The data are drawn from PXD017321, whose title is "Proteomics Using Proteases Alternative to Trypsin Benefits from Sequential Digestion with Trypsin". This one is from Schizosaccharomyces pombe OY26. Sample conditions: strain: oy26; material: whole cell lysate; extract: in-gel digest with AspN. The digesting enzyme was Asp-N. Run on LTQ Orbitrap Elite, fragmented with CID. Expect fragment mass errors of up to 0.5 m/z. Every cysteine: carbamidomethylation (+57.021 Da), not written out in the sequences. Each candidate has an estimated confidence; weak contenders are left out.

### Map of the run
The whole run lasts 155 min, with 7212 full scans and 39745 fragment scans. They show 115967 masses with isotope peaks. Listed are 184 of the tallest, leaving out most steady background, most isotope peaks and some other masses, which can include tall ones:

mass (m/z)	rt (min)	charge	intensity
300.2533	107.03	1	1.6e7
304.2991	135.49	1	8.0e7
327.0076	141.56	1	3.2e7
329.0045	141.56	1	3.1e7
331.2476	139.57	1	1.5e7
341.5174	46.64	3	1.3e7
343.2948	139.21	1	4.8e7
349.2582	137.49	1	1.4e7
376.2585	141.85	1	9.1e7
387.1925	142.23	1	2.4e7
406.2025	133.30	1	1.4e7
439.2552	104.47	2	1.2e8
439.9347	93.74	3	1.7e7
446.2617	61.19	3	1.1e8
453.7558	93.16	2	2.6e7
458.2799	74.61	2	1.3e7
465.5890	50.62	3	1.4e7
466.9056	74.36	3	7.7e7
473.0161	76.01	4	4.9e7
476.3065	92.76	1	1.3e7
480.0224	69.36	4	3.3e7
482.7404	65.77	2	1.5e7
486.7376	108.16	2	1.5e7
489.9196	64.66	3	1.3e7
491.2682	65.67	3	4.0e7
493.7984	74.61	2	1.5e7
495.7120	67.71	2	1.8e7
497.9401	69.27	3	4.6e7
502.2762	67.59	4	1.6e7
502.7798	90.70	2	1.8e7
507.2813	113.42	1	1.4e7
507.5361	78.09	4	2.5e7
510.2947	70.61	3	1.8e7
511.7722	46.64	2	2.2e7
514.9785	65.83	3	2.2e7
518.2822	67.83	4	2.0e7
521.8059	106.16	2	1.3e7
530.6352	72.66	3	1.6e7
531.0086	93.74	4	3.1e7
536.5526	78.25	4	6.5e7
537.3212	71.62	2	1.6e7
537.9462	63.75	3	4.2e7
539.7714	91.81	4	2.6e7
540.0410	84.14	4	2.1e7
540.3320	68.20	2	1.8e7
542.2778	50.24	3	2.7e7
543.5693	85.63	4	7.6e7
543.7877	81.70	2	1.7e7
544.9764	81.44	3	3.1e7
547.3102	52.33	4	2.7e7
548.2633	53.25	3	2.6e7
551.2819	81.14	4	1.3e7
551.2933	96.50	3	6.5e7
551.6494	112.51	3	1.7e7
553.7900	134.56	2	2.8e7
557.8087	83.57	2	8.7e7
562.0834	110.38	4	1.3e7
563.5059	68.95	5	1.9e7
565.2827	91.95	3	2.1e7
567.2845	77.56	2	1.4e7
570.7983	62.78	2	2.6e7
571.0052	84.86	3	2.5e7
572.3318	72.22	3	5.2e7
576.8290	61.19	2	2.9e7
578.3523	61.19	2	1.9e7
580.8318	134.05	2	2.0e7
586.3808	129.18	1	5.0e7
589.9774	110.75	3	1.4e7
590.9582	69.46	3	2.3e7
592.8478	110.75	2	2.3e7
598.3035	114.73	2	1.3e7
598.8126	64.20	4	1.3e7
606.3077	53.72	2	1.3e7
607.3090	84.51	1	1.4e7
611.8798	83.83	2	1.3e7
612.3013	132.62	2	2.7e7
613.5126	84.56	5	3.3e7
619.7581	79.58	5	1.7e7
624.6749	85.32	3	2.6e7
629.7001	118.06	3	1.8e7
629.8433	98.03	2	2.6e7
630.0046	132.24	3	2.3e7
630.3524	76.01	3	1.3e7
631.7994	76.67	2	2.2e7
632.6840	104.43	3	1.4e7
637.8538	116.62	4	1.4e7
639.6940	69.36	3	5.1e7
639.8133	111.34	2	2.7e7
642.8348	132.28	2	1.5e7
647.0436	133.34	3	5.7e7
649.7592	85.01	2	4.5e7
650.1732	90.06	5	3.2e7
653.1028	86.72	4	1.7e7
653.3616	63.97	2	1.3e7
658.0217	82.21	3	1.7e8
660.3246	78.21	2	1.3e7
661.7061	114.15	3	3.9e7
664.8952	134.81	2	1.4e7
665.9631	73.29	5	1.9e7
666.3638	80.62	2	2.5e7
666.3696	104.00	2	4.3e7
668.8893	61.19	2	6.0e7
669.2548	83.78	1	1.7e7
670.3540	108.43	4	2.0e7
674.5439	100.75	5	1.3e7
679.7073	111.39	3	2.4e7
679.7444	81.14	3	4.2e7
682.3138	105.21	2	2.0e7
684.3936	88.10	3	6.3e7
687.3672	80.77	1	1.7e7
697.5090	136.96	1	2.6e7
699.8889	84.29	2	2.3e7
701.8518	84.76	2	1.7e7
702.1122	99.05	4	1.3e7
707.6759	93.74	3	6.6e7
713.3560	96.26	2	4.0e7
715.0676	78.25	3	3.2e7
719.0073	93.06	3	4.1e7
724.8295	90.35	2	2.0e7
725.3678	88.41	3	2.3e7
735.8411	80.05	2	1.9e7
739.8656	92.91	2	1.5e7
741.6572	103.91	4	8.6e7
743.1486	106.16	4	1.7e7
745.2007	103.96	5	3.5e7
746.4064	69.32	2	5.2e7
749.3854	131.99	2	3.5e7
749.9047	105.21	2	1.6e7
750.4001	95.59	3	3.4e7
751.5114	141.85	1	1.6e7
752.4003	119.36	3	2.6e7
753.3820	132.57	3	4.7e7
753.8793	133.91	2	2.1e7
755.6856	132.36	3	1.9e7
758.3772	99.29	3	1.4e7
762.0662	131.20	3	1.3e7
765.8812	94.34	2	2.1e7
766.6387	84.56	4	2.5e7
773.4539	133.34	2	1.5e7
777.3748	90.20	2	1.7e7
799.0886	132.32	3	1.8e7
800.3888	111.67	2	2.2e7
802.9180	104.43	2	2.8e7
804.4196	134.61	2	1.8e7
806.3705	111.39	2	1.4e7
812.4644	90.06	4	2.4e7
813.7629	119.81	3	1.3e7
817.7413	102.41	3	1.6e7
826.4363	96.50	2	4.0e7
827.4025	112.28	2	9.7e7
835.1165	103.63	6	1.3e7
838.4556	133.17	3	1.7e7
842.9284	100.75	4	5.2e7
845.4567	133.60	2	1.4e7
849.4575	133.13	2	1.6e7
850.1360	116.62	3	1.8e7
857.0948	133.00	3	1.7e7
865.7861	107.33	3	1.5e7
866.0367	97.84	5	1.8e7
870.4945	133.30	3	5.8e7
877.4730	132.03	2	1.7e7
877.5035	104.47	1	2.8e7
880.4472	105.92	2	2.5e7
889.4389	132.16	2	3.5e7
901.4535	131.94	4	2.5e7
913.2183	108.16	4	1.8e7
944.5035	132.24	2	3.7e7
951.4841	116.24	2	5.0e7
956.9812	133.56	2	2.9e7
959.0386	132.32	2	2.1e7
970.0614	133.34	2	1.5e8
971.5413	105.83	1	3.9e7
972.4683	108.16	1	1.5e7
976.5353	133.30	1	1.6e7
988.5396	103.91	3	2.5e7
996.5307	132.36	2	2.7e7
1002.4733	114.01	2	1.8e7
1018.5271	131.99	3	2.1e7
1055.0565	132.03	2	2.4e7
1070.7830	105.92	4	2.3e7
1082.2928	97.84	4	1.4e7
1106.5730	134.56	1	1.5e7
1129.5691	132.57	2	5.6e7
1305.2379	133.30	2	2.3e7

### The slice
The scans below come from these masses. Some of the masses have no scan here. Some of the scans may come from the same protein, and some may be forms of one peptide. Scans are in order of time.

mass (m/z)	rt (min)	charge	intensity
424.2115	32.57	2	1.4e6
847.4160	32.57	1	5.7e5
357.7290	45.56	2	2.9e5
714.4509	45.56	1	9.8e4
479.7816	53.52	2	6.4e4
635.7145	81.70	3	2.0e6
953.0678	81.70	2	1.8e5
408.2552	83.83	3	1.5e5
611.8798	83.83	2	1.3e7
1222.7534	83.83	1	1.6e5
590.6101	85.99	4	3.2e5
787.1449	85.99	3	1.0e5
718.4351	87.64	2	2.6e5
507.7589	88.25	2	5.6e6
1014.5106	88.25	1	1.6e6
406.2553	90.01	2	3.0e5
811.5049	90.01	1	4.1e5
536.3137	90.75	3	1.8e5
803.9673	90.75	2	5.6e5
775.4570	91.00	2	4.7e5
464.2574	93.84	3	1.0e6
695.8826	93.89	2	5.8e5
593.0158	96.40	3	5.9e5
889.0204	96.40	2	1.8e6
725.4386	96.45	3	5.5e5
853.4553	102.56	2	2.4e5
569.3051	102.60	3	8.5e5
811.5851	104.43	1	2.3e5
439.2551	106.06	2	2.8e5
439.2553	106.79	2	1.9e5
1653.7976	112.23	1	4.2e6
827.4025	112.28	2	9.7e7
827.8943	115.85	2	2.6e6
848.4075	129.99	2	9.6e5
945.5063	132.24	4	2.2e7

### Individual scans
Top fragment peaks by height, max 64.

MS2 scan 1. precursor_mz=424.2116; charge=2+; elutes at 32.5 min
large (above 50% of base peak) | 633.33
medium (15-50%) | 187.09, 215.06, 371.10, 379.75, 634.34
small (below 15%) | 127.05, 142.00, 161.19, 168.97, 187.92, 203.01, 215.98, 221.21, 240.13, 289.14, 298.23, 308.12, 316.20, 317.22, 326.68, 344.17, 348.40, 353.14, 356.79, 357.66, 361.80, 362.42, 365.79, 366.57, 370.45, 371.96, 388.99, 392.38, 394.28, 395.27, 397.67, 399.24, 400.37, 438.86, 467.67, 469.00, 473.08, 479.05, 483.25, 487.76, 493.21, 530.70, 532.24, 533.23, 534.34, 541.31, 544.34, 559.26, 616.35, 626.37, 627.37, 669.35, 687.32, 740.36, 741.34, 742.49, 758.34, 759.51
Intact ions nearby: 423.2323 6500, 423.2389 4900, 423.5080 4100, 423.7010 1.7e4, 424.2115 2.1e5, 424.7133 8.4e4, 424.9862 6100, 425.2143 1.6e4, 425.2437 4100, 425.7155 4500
Possible sequences:
#1 DVTDQKAA - 0.99
Annotation: y2 = 161.19, y3 = 289.14, y5 = 532.24, y6 = 633.33, y6(2+) = 317.22, b2 = 215.06, b3 = 316.20, b5 = 559.26, b6 = 687.32, b7 = 758.34, b7(2+) = 379.75, y4-H2O = 399.24, y6-NH3 = 616.35, b7-H2O = 740.36, a2 = 187.09, y5 13C = 533.23, y6 13C = 634.34, b7 13C = 759.51

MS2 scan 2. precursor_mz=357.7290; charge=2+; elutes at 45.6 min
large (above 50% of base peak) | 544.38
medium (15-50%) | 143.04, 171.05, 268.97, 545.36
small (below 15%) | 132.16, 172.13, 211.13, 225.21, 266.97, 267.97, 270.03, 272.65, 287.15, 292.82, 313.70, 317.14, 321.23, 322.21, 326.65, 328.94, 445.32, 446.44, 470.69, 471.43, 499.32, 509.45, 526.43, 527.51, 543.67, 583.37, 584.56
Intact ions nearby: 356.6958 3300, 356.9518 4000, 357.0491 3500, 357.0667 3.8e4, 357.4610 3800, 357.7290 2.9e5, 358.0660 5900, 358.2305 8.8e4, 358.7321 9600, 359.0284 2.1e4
Possible sequences:
#1 AVVKANL - 0.98
Annotation: y4 = 445.32, y5 = 544.38, y6(2+) = 322.21, b2 = 171.05, b6 = 583.37, a2 = 143.04, y4 13C = 446.44, y5 13C = 545.36

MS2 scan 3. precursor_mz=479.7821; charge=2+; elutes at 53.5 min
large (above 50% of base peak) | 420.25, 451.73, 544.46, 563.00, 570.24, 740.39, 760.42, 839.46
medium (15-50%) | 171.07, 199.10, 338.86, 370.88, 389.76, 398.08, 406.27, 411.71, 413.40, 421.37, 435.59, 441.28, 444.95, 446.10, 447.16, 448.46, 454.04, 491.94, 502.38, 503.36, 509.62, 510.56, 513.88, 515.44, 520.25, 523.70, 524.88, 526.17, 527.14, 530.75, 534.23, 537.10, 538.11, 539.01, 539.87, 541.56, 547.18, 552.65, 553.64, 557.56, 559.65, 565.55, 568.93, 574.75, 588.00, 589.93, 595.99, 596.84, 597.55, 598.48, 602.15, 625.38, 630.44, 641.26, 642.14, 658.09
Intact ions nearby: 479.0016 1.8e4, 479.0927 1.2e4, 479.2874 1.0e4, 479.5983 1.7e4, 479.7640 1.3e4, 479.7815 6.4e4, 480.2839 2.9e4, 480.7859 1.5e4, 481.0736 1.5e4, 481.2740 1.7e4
Possible sequences:
#1 VVKANLDVT - 0.99
Annotation: y7 = 760.42, b2 = 199.10, b4 = 398.08, b6 = 625.38, b7 = 740.39, b7(2+) = 370.88, b8 = 839.46, a2 = 171.07

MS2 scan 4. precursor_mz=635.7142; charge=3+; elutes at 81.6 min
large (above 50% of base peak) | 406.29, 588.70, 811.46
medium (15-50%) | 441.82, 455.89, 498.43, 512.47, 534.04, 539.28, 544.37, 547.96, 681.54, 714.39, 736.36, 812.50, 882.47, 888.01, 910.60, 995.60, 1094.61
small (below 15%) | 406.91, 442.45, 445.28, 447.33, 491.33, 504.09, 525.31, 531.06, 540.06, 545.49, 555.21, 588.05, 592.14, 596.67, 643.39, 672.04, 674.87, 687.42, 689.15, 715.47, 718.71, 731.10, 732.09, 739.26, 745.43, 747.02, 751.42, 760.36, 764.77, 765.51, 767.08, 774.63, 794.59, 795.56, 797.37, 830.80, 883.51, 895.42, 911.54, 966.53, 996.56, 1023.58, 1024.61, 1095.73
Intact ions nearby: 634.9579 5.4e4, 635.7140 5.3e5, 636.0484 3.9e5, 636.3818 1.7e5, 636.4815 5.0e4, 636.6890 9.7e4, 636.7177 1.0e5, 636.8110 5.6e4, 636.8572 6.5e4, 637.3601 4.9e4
Possible sequences:
#1 KAVGNVNNIIAPAVVKANL - 0.99
Annotation: y4 = 445.28, y5 = 544.37, y6 = 643.39, y7 = 714.39, y8 = 811.46, y8(2+) = 406.29, y9 = 882.47, y9(2+) = 441.82, y10 = 995.60, y10(2+) = 498.43, y14(2+) = 718.71, b8 = 797.37, b9 = 910.60, b9(2+) = 455.89, b10 = 1023.58, b10(2+) = 512.47, b11 = 1094.61, b11(2+) = 547.96, b12(2+) = 596.67, b14(2+) = 681.54, b15(2+) = 731.10, b17(2+) = 830.80, b18(2+) = 888.01, b11-H2O(2+) or b11-NH3(2+) = 539.28, y5 13C = 545.49, y7 13C = 715.47, y8 13C = 812.50, y9 13C = 883.51, b9 13C = 911.54, y10 13C = 996.56, b10 13C = 1024.61, b11 13C = 1095.73

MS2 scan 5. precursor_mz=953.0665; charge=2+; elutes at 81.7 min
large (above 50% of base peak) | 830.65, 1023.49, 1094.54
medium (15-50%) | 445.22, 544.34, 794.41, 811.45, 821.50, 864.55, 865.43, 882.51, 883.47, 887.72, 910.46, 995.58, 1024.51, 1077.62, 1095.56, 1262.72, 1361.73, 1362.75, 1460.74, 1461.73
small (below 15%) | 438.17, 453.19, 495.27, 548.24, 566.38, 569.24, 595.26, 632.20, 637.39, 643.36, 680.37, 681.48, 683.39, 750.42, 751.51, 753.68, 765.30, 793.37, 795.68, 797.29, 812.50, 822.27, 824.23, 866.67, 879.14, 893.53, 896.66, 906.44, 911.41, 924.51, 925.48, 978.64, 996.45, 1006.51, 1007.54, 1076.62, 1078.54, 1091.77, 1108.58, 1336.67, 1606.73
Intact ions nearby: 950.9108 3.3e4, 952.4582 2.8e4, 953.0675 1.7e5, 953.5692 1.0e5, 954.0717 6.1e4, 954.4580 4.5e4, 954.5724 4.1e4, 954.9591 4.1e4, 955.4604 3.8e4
Same neutral mass as scan 4, at another charge and at about the same time. The peaks in common include that scan's b17(2+), b18(2+), y4, y5, y6, y8, y9 and y10.
Possible sequences:
#1 KAVGNVNNIIAPAVVKANL - 0.99
Annotation: y4 = 445.22, y5 = 544.34, y6 = 643.36, y8 = 811.45, y9 = 882.51, y10 = 995.58, y11 = 1108.58, y13 = 1336.67, y16 = 1606.73, b6 = 569.24, b7 = 683.39, b8 = 797.29, b9 = 910.46, b10 = 1023.49, b11 = 1094.54, b13 = 1262.72, b14 = 1361.73, b14(2+) = 681.48, b15 = 1460.74, b17(2+) = 830.65, b18(2+) = 887.72, y8-H2O = 793.37, y8-NH3 = 794.41, y9-NH3 = 865.43, b5-NH3 = 453.19, b9-NH3 = 893.53, b10-NH3 = 1006.51, b11-H2O = 1076.62, b11-NH3 = 1077.62, y8 13C = 812.50, y9 13C = 883.47, b9 13C = 911.41, y10 13C = 996.45, b10-NH3 13C = 1007.54, b10 13C = 1024.51, b11-NH3 13C = 1078.54, b11 13C = 1095.56, b14 13C = 1362.75, b15 13C = 1461.73

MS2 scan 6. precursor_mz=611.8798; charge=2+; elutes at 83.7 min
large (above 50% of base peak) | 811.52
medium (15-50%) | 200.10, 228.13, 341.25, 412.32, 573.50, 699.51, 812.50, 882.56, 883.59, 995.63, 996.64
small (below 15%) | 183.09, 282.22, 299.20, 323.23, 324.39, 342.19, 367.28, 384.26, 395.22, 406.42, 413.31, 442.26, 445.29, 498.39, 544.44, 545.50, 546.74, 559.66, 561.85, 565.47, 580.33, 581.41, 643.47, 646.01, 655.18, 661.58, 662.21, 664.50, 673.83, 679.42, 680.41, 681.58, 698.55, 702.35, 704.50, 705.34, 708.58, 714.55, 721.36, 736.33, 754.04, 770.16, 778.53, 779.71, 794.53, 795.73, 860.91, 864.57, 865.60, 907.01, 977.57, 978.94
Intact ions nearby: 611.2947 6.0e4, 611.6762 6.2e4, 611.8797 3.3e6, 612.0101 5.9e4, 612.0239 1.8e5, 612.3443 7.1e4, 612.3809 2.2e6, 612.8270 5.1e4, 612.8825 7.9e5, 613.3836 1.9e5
Against scan 2, this peptide measures about 508.30 Da heavier. Recurring here: that scan's y4 and y5. Shifted by that mass: scan 2's b2 to 679.42 (b7 here).
Possible sequences:
#1 NIIAPAVVKANL - 0.99
Annotation: y4 = 445.29, y5 = 544.44, y6 = 643.47, y7 = 714.55, y8 = 811.52, y8(2+) = 406.42, y9 = 882.56, y10 = 995.63, y10(2+) = 498.39, b2 = 228.13, b3 = 341.25, b4 = 412.32, b6 = 580.33, b7 = 679.42, b8 = 778.53, y3-H2O = 299.20, y8-NH3 = 794.53, y9-H2O = 864.57, b3-H2O = 323.23, b4-NH3 = 395.22, a2 = 200.10, a4 = 384.26, b4 13C = 413.31, y5 13C = 545.50, b8 13C = 779.71, y8 13C = 812.50, y9 13C = 883.59, y10 13C = 996.64

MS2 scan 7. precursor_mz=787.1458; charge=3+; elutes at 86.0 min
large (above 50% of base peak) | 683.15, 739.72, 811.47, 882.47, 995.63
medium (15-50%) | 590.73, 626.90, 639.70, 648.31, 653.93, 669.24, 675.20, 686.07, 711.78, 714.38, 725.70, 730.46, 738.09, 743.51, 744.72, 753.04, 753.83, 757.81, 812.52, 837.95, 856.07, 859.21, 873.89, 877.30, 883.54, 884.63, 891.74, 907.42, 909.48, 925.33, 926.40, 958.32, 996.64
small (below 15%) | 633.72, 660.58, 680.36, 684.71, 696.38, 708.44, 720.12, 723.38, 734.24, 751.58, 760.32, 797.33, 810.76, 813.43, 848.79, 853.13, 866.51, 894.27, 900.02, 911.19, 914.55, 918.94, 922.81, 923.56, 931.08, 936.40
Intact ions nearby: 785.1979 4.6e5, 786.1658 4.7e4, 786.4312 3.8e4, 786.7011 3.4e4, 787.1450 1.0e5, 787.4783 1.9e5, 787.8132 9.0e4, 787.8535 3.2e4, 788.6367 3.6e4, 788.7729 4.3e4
Relative to scan 4, the neutral mass is about 454.29 Da heavier. The peaks in common include scan 4's y7, y8, y9 and y10. Shifted by that mass, divided by the ion's charge: that scan's b9(2+) to 683.15 (b14(2+) here), b10(2+) to 739.72 (b15(2+) here), y9(2+) to 669.24 (y13(2+) here).
Possible sequences:
#1 GKGVLKAVGNVNNIIAPAVVKANL - 0.90
Annotation: y7 = 714.38, y8 = 811.47, y9 = 882.47, y10 = 995.63, y13(2+) = 669.24, y22(3+) = 725.70, b14(2+) = 683.15, b15(2+) = 739.72, b18(2+) = 859.21, y7-H2O = 696.38, y8 13C = 812.52, y9 13C = 883.54, y10 13C = 996.64

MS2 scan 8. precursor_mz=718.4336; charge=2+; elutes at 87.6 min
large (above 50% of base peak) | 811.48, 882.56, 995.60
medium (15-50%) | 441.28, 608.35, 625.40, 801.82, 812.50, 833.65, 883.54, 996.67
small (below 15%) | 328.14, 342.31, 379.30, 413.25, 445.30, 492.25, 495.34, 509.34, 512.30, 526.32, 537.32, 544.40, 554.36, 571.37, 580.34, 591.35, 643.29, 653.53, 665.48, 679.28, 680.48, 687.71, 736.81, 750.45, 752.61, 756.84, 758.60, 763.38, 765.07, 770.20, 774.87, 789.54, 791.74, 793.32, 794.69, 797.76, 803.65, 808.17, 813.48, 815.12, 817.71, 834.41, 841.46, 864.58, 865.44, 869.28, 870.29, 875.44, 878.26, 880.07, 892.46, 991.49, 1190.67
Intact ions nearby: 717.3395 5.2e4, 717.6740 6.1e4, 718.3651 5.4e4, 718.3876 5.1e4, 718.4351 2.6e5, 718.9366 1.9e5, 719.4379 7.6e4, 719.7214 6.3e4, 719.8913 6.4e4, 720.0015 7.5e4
Against scan 6, the neutral mass is about 213.11 Da heavier. The peaks in common include scan 6's y4, y5, y6, y8, y9 and y10. Shifted by that mass: that scan's b2 to 441.28 (b4 here), b3 to 554.36 (b5 here), b4 to 625.40 (b6 here), b7 to 892.46 (b9 here), b8 to 991.49 (b10 here).
Possible sequences:
#1 VNNIIAPAVVKANL - 0.99
Annotation: y4 = 445.30, y5 = 544.40, y6 = 643.29, y8 = 811.48, y9 = 882.56, y10 = 995.60, b3 = 328.14, b4 = 441.28, b5 = 554.36, b6 = 625.40, b9 = 892.46, b10 = 991.49, b12 = 1190.67, b5-NH3 = 537.32, b6-NH3 = 608.35, b9-NH3 = 875.44, a4 = 413.25, a5 or y5-H2O = 526.32, y8 13C = 812.50, y9 13C = 883.54, y10 13C = 996.67

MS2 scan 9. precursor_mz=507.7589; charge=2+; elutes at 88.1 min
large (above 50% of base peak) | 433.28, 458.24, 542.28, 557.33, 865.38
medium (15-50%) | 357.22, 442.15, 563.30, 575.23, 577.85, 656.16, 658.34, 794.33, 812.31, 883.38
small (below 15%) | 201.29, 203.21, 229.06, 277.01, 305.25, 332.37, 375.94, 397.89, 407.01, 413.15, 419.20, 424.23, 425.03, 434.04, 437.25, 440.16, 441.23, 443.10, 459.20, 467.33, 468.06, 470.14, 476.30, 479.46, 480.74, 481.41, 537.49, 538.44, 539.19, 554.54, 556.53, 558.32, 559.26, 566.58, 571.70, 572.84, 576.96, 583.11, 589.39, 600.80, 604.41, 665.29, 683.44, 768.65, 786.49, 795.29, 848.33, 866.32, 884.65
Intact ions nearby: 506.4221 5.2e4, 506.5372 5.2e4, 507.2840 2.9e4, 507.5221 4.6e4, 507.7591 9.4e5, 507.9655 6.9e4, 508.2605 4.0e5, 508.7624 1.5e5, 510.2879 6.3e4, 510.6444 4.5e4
Possible sequences:
#1 DLQTPQEAL - 0.99
Annotation: y2 = 203.21, y5 = 557.33, y6 = 658.34, y7 = 786.49, b2 = 229.06, b3 = 357.22, b4 = 458.24, b6 = 683.44, b7 = 812.31, b8 = 883.38, y4-H2O = 442.15, b4-H2O = 440.16, b4-NH3 = 441.23, b6-H2O = 665.29, b7-H2O = 794.33, b8-H2O = 865.38, y4-H2O 13C = 443.10, b4 13C = 459.20, y5 13C = 558.32, b8-H2O 13C = 866.32

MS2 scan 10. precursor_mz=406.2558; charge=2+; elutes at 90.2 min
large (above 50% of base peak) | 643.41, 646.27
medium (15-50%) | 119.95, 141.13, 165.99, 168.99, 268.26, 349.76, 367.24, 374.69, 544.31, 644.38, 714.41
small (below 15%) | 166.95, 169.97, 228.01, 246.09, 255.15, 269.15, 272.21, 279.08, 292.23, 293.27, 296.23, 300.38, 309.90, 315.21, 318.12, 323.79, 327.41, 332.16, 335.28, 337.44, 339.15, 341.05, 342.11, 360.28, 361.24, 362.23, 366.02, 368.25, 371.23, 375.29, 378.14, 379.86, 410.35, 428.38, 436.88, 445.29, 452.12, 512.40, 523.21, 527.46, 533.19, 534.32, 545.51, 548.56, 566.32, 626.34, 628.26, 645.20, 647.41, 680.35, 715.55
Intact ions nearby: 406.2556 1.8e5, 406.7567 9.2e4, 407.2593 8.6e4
Compared with scan 2, this peptide measures about 97.05 Da heavier. The peaks in common include that scan's y4 and y5. Moved by the same mass: scan 2's b2 to 268.26 (b3 here), b6 to 680.35 (b7 here).
Possible sequences:
#1 PAVVKANL - 0.99
Annotation: y2 = 246.09, y4 = 445.29, y5 = 544.31, y6 = 643.41, y7 = 714.41, b2 = 168.99, b3 = 268.26, b4 = 367.24, b6 = 566.32, b7 = 680.35, y6-NH3 = 626.34, a2 = 141.13, b4 13C = 368.25, y5 13C = 545.51, y6 13C = 644.38, y7 13C = 715.55

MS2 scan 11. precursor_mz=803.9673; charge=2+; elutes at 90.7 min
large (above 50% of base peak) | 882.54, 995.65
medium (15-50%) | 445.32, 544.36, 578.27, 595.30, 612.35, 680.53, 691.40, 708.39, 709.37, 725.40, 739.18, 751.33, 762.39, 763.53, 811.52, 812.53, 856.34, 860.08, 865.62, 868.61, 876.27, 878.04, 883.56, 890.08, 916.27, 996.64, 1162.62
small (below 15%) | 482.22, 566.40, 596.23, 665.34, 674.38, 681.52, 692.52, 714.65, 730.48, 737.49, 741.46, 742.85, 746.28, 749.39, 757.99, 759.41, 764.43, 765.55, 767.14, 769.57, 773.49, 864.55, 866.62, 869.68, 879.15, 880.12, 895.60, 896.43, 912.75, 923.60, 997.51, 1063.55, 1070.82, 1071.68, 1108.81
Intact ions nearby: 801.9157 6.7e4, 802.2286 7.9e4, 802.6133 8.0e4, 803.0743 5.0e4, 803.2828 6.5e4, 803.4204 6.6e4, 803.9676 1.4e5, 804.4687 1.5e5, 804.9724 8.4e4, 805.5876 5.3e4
Compared with scan 8, this peptide measures about 171.07 Da heavier. Recurring here: that scan's y4, y5, y8, y9 and y10. Moved by the same mass: scan 8's b4 to 612.35 (b6 here), b5 to 725.40 (b7 here), b9 to 1063.55 (b11 here), b10 to 1162.62 (b12 here).
Possible sequences:
#1 GNVNNIIAPAVVKANL - 0.99
Annotation: y4 = 445.32, y5 = 544.36, y8 = 811.52, y9 = 882.54, y10 = 995.65, y11 = 1108.81, b6 = 612.35, b7 = 725.40, b11 = 1063.55, b12 = 1162.62, b5-NH3 = 482.22, b6-NH3 = 595.30, b7-NH3 = 708.39, b6-NH3 13C = 596.23, b7-NH3 13C = 709.37, y9 13C = 883.56, y10 13C = 996.64

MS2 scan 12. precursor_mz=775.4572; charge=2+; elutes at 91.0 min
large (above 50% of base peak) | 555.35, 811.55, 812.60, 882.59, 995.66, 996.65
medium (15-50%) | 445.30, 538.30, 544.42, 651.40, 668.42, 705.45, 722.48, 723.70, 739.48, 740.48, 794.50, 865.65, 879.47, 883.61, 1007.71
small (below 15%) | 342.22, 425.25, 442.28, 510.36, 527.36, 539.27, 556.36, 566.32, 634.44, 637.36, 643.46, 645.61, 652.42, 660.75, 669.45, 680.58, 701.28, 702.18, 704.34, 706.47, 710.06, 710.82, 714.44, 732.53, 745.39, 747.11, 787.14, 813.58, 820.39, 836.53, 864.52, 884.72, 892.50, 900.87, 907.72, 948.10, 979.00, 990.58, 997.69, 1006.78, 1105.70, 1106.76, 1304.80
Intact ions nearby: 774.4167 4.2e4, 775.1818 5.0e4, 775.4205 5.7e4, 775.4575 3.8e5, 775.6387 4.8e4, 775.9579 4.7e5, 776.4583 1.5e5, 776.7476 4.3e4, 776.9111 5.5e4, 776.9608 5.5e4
Against scan 11, this peptide measures about 57.02 Da lighter. The peaks in common include that scan's y4, y5, y8, y9 and y10. Shifted by that mass: that scan's b6 to 555.35 (b5 here), b7 to 668.42 (b6 here), b12 to 1105.70 (b11 here).
Possible sequences:
#1 NVNNIIAPAVVKANL - 0.99
Annotation: y4 = 445.30, y5 = 544.42, y6 = 643.46, y7 = 714.44, y8 = 811.55, y9 = 882.59, y10 = 995.66, b4 = 442.28, b5 = 555.35, b6 = 668.42, b7 = 739.48, b8 = 836.53, b11 = 1105.70, b13 = 1304.80, y8-NH3 = 794.50, b4-NH3 = 425.25, b5-NH3 = 538.30, b6-NH3 = 651.40, b7-NH3 = 722.48, a5 or y5-NH3 = 527.36, b5-NH3 13C = 539.27, b5 13C = 556.36, b6-NH3 13C = 652.42, b6 13C = 669.45, b7 13C = 740.48, y8 13C = 812.60, y9 13C = 883.61, y10 13C = 996.65, b11 13C = 1106.76

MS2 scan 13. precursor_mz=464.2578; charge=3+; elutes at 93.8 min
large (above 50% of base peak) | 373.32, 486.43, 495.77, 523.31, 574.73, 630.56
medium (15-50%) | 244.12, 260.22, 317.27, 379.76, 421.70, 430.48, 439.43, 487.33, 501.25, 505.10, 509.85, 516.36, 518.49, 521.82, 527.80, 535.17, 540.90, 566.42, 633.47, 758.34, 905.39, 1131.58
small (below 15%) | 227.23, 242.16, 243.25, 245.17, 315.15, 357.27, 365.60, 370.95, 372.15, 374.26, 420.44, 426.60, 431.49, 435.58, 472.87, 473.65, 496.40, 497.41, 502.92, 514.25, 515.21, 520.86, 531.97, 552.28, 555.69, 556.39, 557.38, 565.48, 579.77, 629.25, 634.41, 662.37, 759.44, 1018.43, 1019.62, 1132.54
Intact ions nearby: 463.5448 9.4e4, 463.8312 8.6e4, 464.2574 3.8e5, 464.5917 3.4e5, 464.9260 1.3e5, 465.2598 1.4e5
Possible sequences:
#1 DQKAADEFLLKL - 0.99
Annotation: y2 = 260.22, y3 = 373.32, y4 = 486.43, y5 = 633.47, y5(2+) = 317.27, y7(2+) = 439.43, y10(2+) = 574.73, b2 = 244.12, b3 = 372.15, b5 = 514.25, b6 = 629.25, b6(2+) = 315.15, b7 = 758.34, b7(2+) = 379.76, b8 = 905.39, b9 = 1018.43, b9(2+) = 509.85, b10 = 1131.58, b10(2+) = 566.42, b11(2+) = 630.56, y2-H2O = 242.16, y10-H2O(2+) = 565.48, b2-NH3 = 227.23, b5-H2O = 496.40, y3 13C = 374.26, y4 13C = 487.33, y5 13C = 634.41, b7 13C = 759.44, b10 13C = 1132.54

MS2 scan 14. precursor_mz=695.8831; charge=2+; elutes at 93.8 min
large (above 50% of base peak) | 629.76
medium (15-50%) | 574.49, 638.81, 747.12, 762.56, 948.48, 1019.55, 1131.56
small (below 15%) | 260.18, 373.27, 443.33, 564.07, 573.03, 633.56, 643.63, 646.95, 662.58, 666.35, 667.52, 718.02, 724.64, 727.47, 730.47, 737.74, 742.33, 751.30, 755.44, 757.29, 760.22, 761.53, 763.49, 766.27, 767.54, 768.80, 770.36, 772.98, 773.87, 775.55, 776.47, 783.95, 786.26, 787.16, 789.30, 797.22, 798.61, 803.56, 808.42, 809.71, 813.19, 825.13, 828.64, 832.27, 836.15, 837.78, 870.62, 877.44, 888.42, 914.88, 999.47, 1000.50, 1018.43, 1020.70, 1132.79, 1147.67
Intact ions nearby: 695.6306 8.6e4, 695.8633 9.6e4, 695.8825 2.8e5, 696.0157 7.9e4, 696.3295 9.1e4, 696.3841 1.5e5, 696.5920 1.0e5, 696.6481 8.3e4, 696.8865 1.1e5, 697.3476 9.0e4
Same neutral mass as scan 13, in a different charge state and at about the same time. Shared peaks include scan 13's b9, b10, y2, y3, y5 and y10(2+).
Possible sequences:
#1 DQKAADEFLLKL - 0.99
Annotation: y2 = 260.18, y3 = 373.27, y5 = 633.56, y6 = 762.56, y7 = 877.44, y8 = 948.48, y9 = 1019.55, y10 = 1147.67, y10(2+) = 574.49, b4 = 443.33, b9 = 1018.43, b10 = 1131.56, b8-NH3 = 888.42, y6 13C = 763.49, y9 13C = 1020.70

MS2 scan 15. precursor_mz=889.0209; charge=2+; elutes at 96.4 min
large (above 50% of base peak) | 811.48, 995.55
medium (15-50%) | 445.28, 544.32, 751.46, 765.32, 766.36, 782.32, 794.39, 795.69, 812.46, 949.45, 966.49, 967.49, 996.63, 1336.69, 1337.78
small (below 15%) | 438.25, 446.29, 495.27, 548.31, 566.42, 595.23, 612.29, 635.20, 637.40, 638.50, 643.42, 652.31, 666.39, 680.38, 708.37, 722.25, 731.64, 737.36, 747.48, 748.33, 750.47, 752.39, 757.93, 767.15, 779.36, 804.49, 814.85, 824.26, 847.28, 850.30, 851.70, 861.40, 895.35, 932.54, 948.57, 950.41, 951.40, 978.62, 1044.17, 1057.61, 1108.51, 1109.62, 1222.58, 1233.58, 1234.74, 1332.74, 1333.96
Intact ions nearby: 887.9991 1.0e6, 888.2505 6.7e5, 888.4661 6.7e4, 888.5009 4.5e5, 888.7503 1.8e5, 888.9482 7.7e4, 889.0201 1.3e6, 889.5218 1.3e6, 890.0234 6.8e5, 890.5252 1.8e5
Relative to scan 5, this peptide measures about 128.09 Da lighter. Recurring here: that scan's y4, y5, y6, y8, y10 and y13. Moved by the same mass: that scan's b9 to 782.32 (b8 here), b10 to 895.35 (b9 here), b11 to 966.49 (b10 here), b14 to 1233.58 (b13 here), b15 to 1332.74 (b14 here).
Possible sequences:
#1 AVGNVNNIIAPAVVKANL - 0.99
Annotation: y4 = 445.28, y5 = 544.32, y6 = 643.42, y8 = 811.48, y10 = 995.55, y12 = 1222.58, y13 = 1336.69, b8 = 782.32, b9 = 895.35, b10 = 966.49, b13 = 1233.58, b14 = 1332.74, y8-NH3 = 794.39, y10-NH3 = 978.62, b7-NH3 = 652.31, b8-NH3 = 765.32, b10-H2O = 948.57, b10-NH3 = 949.45, y4 13C = 446.29, b8-NH3 13C = 766.36, y8 13C = 812.46, b10-NH3 13C = 950.41, b10 13C = 967.49, y10 13C = 996.63, b13 13C = 1234.74

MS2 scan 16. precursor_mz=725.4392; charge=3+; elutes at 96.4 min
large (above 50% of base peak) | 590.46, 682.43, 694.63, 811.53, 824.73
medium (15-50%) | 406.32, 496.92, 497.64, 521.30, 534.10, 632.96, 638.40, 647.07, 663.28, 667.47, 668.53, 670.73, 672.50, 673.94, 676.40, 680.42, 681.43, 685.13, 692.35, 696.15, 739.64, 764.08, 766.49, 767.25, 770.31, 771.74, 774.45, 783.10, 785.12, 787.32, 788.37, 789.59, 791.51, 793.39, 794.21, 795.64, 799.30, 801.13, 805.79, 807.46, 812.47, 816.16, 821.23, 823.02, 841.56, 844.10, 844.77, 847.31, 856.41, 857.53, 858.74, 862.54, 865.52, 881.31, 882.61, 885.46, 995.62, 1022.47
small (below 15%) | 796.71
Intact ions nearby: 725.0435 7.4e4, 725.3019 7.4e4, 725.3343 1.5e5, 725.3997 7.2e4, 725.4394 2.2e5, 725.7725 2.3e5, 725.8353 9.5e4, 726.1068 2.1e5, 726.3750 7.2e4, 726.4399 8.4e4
Relative to scan 7, this peptide measures about 185.12 Da lighter. The peaks in common include scan 7's y8, y9 and y10. Shifted by that mass, divided by the ion's charge: scan 7's b14(2+) to 590.46 (b12(2+) here), b15(2+) to 647.07 (b13(2+) here), b18(2+) to 766.49 (b16(2+) here).
Possible sequences:
#1 GVLKAVGNVNNIIAPAVVKANL - 0.90
Annotation: y8 = 811.53, y9 = 882.61, y10 = 995.62, b11(2+) = 534.10, b12(2+) = 590.46, b13(2+) = 647.07, b14(2+) = 682.43, b16(2+) = 766.49, b17(2+) = 816.16, b21(2+) = 1022.47, b18(2+) or y9-NH3 = 865.52, y8 13C = 812.47

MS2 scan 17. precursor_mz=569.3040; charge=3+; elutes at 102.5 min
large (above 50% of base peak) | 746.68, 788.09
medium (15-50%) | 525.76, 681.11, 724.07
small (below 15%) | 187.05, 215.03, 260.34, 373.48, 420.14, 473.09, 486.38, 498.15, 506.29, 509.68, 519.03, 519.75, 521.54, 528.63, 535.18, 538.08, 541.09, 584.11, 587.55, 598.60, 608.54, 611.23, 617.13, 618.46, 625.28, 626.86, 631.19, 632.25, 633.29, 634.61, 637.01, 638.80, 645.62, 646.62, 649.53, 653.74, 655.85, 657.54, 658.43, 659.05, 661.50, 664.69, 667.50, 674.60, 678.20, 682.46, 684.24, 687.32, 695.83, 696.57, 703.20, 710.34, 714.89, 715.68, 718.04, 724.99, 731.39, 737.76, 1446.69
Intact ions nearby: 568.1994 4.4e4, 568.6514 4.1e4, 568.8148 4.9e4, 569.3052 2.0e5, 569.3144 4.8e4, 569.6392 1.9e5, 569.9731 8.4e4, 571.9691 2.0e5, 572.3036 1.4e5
Compared with scan 13, the neutral mass is about 315.14 Da heavier. Recurring here: scan 13's y4. Moved by the same mass, divided by the ion's charge: that scan's b3 to 687.32 (b6 here), b9(2+) to 667.50 (b12(2+) here), b10 to 1446.69 (b13 here), b10(2+) to 724.07 (b13(2+) here), b11(2+) to 788.09 (b14(2+) here).
Possible sequences:
#1 DVTDQKAADEFLLKL - 0.99
Annotation: y4 = 486.38, y12(2+) = 695.83, y13(2+) = 746.68, b2 = 215.03, b6 = 687.32, b12(2+) = 667.50, b13 = 1446.69, b13(2+) = 724.07, b14(2+) = 788.09, b14(3+) = 525.76

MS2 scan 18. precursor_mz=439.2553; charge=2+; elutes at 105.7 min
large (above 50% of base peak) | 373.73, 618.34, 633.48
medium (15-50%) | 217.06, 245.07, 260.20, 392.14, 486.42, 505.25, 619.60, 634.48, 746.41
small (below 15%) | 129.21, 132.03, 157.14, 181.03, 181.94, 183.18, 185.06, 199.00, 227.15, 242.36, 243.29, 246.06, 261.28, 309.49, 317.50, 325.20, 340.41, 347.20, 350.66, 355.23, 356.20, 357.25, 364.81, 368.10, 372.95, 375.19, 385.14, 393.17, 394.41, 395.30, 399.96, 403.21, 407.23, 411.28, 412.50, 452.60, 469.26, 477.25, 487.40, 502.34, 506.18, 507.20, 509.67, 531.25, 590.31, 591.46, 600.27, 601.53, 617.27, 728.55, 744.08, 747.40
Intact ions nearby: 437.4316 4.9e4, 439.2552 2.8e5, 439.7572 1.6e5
Compared with scan 13, the neutral mass is about 513.26 Da lighter. Recurring here: that scan's y2, y4 and y5. Moved by the same mass, divided by the ion's charge: that scan's b7 to 245.07 (b2 here), b8 to 392.14 (b3 here), b9 to 505.25 (b4 here), b10 to 618.34 (b5 here), b11(2+) to 373.73 (b6(2+) here).
Possible sequences:
#1 DEFLLKL - 0.99
Annotation: y1 = 132.03, y2 = 260.20, y4 = 486.42, y5 = 633.48, b2 = 245.07, b3 = 392.14, b4 = 505.25, b5 = 618.34, b6 = 746.41, b6(2+) = 373.73, b5-H2O = 600.27, a2 = 217.06, a5 = 590.31, b3 13C = 393.17, y4 13C = 487.40, b4 13C = 506.18, y5 13C = 634.48, b6 13C = 747.40

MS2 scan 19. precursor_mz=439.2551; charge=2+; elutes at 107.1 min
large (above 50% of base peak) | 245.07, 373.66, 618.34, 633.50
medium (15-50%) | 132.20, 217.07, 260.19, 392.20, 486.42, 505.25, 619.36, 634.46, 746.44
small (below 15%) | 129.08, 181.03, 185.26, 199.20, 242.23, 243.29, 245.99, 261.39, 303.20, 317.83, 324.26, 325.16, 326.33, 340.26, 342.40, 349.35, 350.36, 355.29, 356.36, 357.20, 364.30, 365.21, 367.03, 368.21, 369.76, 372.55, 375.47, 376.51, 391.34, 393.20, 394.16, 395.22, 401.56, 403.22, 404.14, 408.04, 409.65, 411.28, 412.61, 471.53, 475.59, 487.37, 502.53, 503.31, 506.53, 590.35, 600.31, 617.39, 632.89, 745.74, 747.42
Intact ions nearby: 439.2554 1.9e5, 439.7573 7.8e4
Same precursor as scan 18. The peaks in common include scan 18's b4, b5, b6, b6(2+), y1, y2, y4 and y5.
Possible sequences:
#1 DEFLLKL - 0.99
Annotation: y1 = 132.20, y2 = 260.19, y4 = 486.42, y5 = 633.50, b2 = 245.07, b3 = 392.20, b4 = 505.25, b5 = 618.34, b6 = 746.44, b6(2+) = 373.66, y2-H2O = 242.23, y3-H2O = 355.29, b5-H2O = 600.31, a2 = 217.07, a5 = 590.35, b3 13C = 393.20, y4 13C = 487.37, b5 13C = 619.36, y5 13C = 634.46, b6 13C = 747.42

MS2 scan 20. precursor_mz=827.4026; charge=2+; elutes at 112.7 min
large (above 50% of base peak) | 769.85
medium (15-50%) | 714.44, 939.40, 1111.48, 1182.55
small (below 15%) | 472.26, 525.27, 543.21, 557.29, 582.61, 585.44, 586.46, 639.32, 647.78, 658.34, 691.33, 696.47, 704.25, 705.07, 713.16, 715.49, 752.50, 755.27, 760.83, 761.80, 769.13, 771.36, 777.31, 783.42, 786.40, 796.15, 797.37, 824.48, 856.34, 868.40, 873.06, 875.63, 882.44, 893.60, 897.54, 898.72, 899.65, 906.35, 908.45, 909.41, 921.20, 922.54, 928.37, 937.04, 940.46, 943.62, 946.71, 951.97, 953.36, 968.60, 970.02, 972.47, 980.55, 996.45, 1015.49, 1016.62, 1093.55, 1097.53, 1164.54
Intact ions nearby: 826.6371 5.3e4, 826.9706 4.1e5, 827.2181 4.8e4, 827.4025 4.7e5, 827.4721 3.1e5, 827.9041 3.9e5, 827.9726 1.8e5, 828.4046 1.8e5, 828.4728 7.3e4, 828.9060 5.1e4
Against scan 9, this peptide measures about 639.29 Da heavier. The peaks in common include that scan's y5, y6 and y7. Moved by the same mass: that scan's b2 to 868.40 (b9 here), b3 to 996.45 (b10 here), b4 to 1097.53 (b11 here).
Possible sequences:
#1 DEGGIAPDLQTPQEAL - 0.90
Annotation: y5 = 557.29, y6 = 658.34, y7 = 786.40, y10 = 1111.48, y11 = 1182.55, b5 = 472.26, b6 = 543.21, b8 = 755.27, b9 = 868.40, b10 = 996.45, b11 = 1097.53, y8-NH3 = 882.44, y10-H2O = 1093.55, y11-H2O = 1164.54, b6-H2O = 525.27

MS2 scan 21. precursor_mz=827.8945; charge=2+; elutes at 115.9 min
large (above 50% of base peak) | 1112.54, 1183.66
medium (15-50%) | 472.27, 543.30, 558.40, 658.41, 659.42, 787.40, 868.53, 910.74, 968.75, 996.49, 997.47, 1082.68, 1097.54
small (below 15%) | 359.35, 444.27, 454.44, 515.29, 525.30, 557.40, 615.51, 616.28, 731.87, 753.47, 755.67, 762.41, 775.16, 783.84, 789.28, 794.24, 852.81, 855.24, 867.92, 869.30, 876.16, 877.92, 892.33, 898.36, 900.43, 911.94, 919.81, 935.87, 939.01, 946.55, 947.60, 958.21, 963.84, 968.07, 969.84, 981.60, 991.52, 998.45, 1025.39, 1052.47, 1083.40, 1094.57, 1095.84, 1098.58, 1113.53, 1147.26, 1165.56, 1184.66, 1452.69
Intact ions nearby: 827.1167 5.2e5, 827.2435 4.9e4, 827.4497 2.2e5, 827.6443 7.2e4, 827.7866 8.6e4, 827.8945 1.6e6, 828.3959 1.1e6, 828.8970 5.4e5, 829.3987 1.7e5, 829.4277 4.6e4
Relative to scan 20, the neutral mass is about 0.98 Da heavier. Recurring here: that scan's b5, b6, b9, b10 and b11.
Possible sequences:
#1 DEGGIAPDLQTPQ[Deamidated]EAL - 0.95
Annotation: y5 = 558.40, y6 = 659.42, y7 = 787.40, y8 = 900.43, y10 = 1112.54, y11 = 1183.66, b4 = 359.35, b5 = 472.27, b6 = 543.30, b9 = 868.53, b10 = 996.49, b11 = 1097.54, b14 = 1452.69, y10-H2O = 1094.57, y11-H2O = 1165.56, b6-H2O = 525.30, a6 = 515.29, b10 13C = 997.47, b11 13C = 1098.58, y10 13C = 1113.53, y11 13C = 1184.66

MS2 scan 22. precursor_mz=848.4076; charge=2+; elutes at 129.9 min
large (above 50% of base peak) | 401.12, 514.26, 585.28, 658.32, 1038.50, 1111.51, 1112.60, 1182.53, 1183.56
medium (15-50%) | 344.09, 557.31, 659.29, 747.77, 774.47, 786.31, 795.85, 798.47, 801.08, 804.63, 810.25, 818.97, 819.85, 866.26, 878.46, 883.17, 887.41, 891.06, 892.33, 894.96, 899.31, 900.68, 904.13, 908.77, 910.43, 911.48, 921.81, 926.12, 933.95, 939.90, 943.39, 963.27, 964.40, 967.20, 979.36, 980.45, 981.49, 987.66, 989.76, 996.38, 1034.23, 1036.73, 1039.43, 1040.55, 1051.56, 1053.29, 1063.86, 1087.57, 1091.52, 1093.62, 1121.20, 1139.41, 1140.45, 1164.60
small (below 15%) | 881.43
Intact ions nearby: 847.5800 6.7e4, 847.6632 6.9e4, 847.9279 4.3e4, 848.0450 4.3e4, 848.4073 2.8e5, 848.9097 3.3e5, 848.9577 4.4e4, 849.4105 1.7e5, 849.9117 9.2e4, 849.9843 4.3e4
Against scan 20, the neutral mass is about 42.01 Da heavier. The peaks in common include scan 20's y5, y6, y7, y10 and y11. Shifted by that mass: that scan's b5 to 514.26, b6 to 585.28, b9 to 910.43, b10 to 1038.50, b11 to 1139.41.
Possible sequences:
#1 [Acetyl]-DEGGIAPDLQTPQEAL - 0.90
Annotation: y5 = 557.31, y6 = 658.32, y7 = 786.31, y10 = 1111.51, y11 = 1182.53, b3 = 344.09, b4 = 401.12, b5 = 514.26, b6 = 585.28, b9 = 910.43, b10 = 1038.50, b11 = 1139.41, y8-H2O = 881.43, y11-H2O = 1164.60, b9-H2O = 892.33, y6 13C = 659.29, b10 13C = 1039.43, y10 13C = 1112.60, b11 13C = 1140.45, y11 13C = 1183.56

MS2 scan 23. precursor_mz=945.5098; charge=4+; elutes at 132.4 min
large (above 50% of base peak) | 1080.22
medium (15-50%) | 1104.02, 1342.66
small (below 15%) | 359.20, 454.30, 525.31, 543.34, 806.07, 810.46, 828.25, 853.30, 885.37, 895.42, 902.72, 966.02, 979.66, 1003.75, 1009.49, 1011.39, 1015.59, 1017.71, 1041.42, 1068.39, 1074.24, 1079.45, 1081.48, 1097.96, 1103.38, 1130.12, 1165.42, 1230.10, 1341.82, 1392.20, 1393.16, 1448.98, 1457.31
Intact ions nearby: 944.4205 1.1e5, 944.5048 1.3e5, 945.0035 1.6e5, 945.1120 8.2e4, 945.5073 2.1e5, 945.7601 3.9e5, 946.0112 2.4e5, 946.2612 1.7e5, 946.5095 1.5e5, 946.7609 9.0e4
Possible sequences:
#1 DEGGIAPDLQTPQEALDLIVEAINKAGYEGKIKIGL - 0.60
#2 anything else - 0.40
Annotation: y25(2+) = 1341.82, b4 = 359.20, b11-H2O = 1079.45, b26-H2O(2+) = 1342.66, b21(2+) or y31(3+) = 1103.38

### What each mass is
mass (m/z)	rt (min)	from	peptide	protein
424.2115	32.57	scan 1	DVTDQKAA	eno101
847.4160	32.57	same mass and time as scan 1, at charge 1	DVTDQKAA	eno101
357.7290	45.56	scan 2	AVVKANL	eno101
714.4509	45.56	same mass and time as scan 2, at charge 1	AVVKANL	eno101
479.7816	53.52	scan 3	VVKANLDVT	eno101
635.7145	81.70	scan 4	KAVGNVNNIIAPAVVKANL	eno101
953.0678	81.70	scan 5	KAVGNVNNIIAPAVVKANL	eno101
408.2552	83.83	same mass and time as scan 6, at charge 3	NIIAPAVVKANL	eno101
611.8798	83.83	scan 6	NIIAPAVVKANL	eno101
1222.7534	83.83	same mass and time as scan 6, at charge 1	NIIAPAVVKANL	eno101
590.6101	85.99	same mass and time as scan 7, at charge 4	GKGVLKAVGNVNNIIAPAVVKANL	eno101
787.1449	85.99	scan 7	GKGVLKAVGNVNNIIAPAVVKANL	eno101
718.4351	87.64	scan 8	VNNIIAPAVVKANL	eno101
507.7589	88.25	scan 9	DLQTPQEAL	eno101
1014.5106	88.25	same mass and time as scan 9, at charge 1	DLQTPQEAL	eno101
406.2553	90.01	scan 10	PAVVKANL	eno101
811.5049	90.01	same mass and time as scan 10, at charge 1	PAVVKANL	eno101
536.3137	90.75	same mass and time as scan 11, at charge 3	GNVNNIIAPAVVKANL	eno101
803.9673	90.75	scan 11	GNVNNIIAPAVVKANL	eno101
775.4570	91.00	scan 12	NVNNIIAPAVVKANL	eno101
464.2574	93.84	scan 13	DQKAADEFLLKL	eno101
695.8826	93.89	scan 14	DQKAADEFLLKL	eno101
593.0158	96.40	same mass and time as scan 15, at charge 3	AVGNVNNIIAPAVVKANL	eno101
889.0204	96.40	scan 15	AVGNVNNIIAPAVVKANL	eno101
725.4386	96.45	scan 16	GVLKAVGNVNNIIAPAVVKANL	eno101
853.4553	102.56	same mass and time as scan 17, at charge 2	DVTDQKAADEFLLKL	eno101
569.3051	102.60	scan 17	DVTDQKAADEFLLKL	eno101
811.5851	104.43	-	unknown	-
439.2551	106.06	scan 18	DEFLLKL	eno101
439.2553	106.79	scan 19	DEFLLKL	eno101
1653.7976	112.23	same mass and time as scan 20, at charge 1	DEGGIAPDLQTPQEAL	eno101
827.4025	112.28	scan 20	DEGGIAPDLQTPQEAL	eno101
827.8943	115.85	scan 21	DEGGIAPDLQTPQ[Deamidated]EAL	eno101
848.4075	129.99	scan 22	[Acetyl]-DEGGIAPDLQTPQEAL	eno101
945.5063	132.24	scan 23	DEGGIAPDLQTPQEALDLIVEAINKAGYEGKIKIGL (uncertain)	eno101, if the peptide is right

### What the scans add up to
- Scans 1, 2, 3, 4, 5, 6, 7, 8, 9, 10, 11, 12, 13, 14, 15, 16, 17, 18, 19, 20, 21 and 22: 17 peptides of Enolase 1-1 (eno101, P40370). These scans cover residues 59-97 and 210-225 of its 439 residues. Scan 23 may belong here too.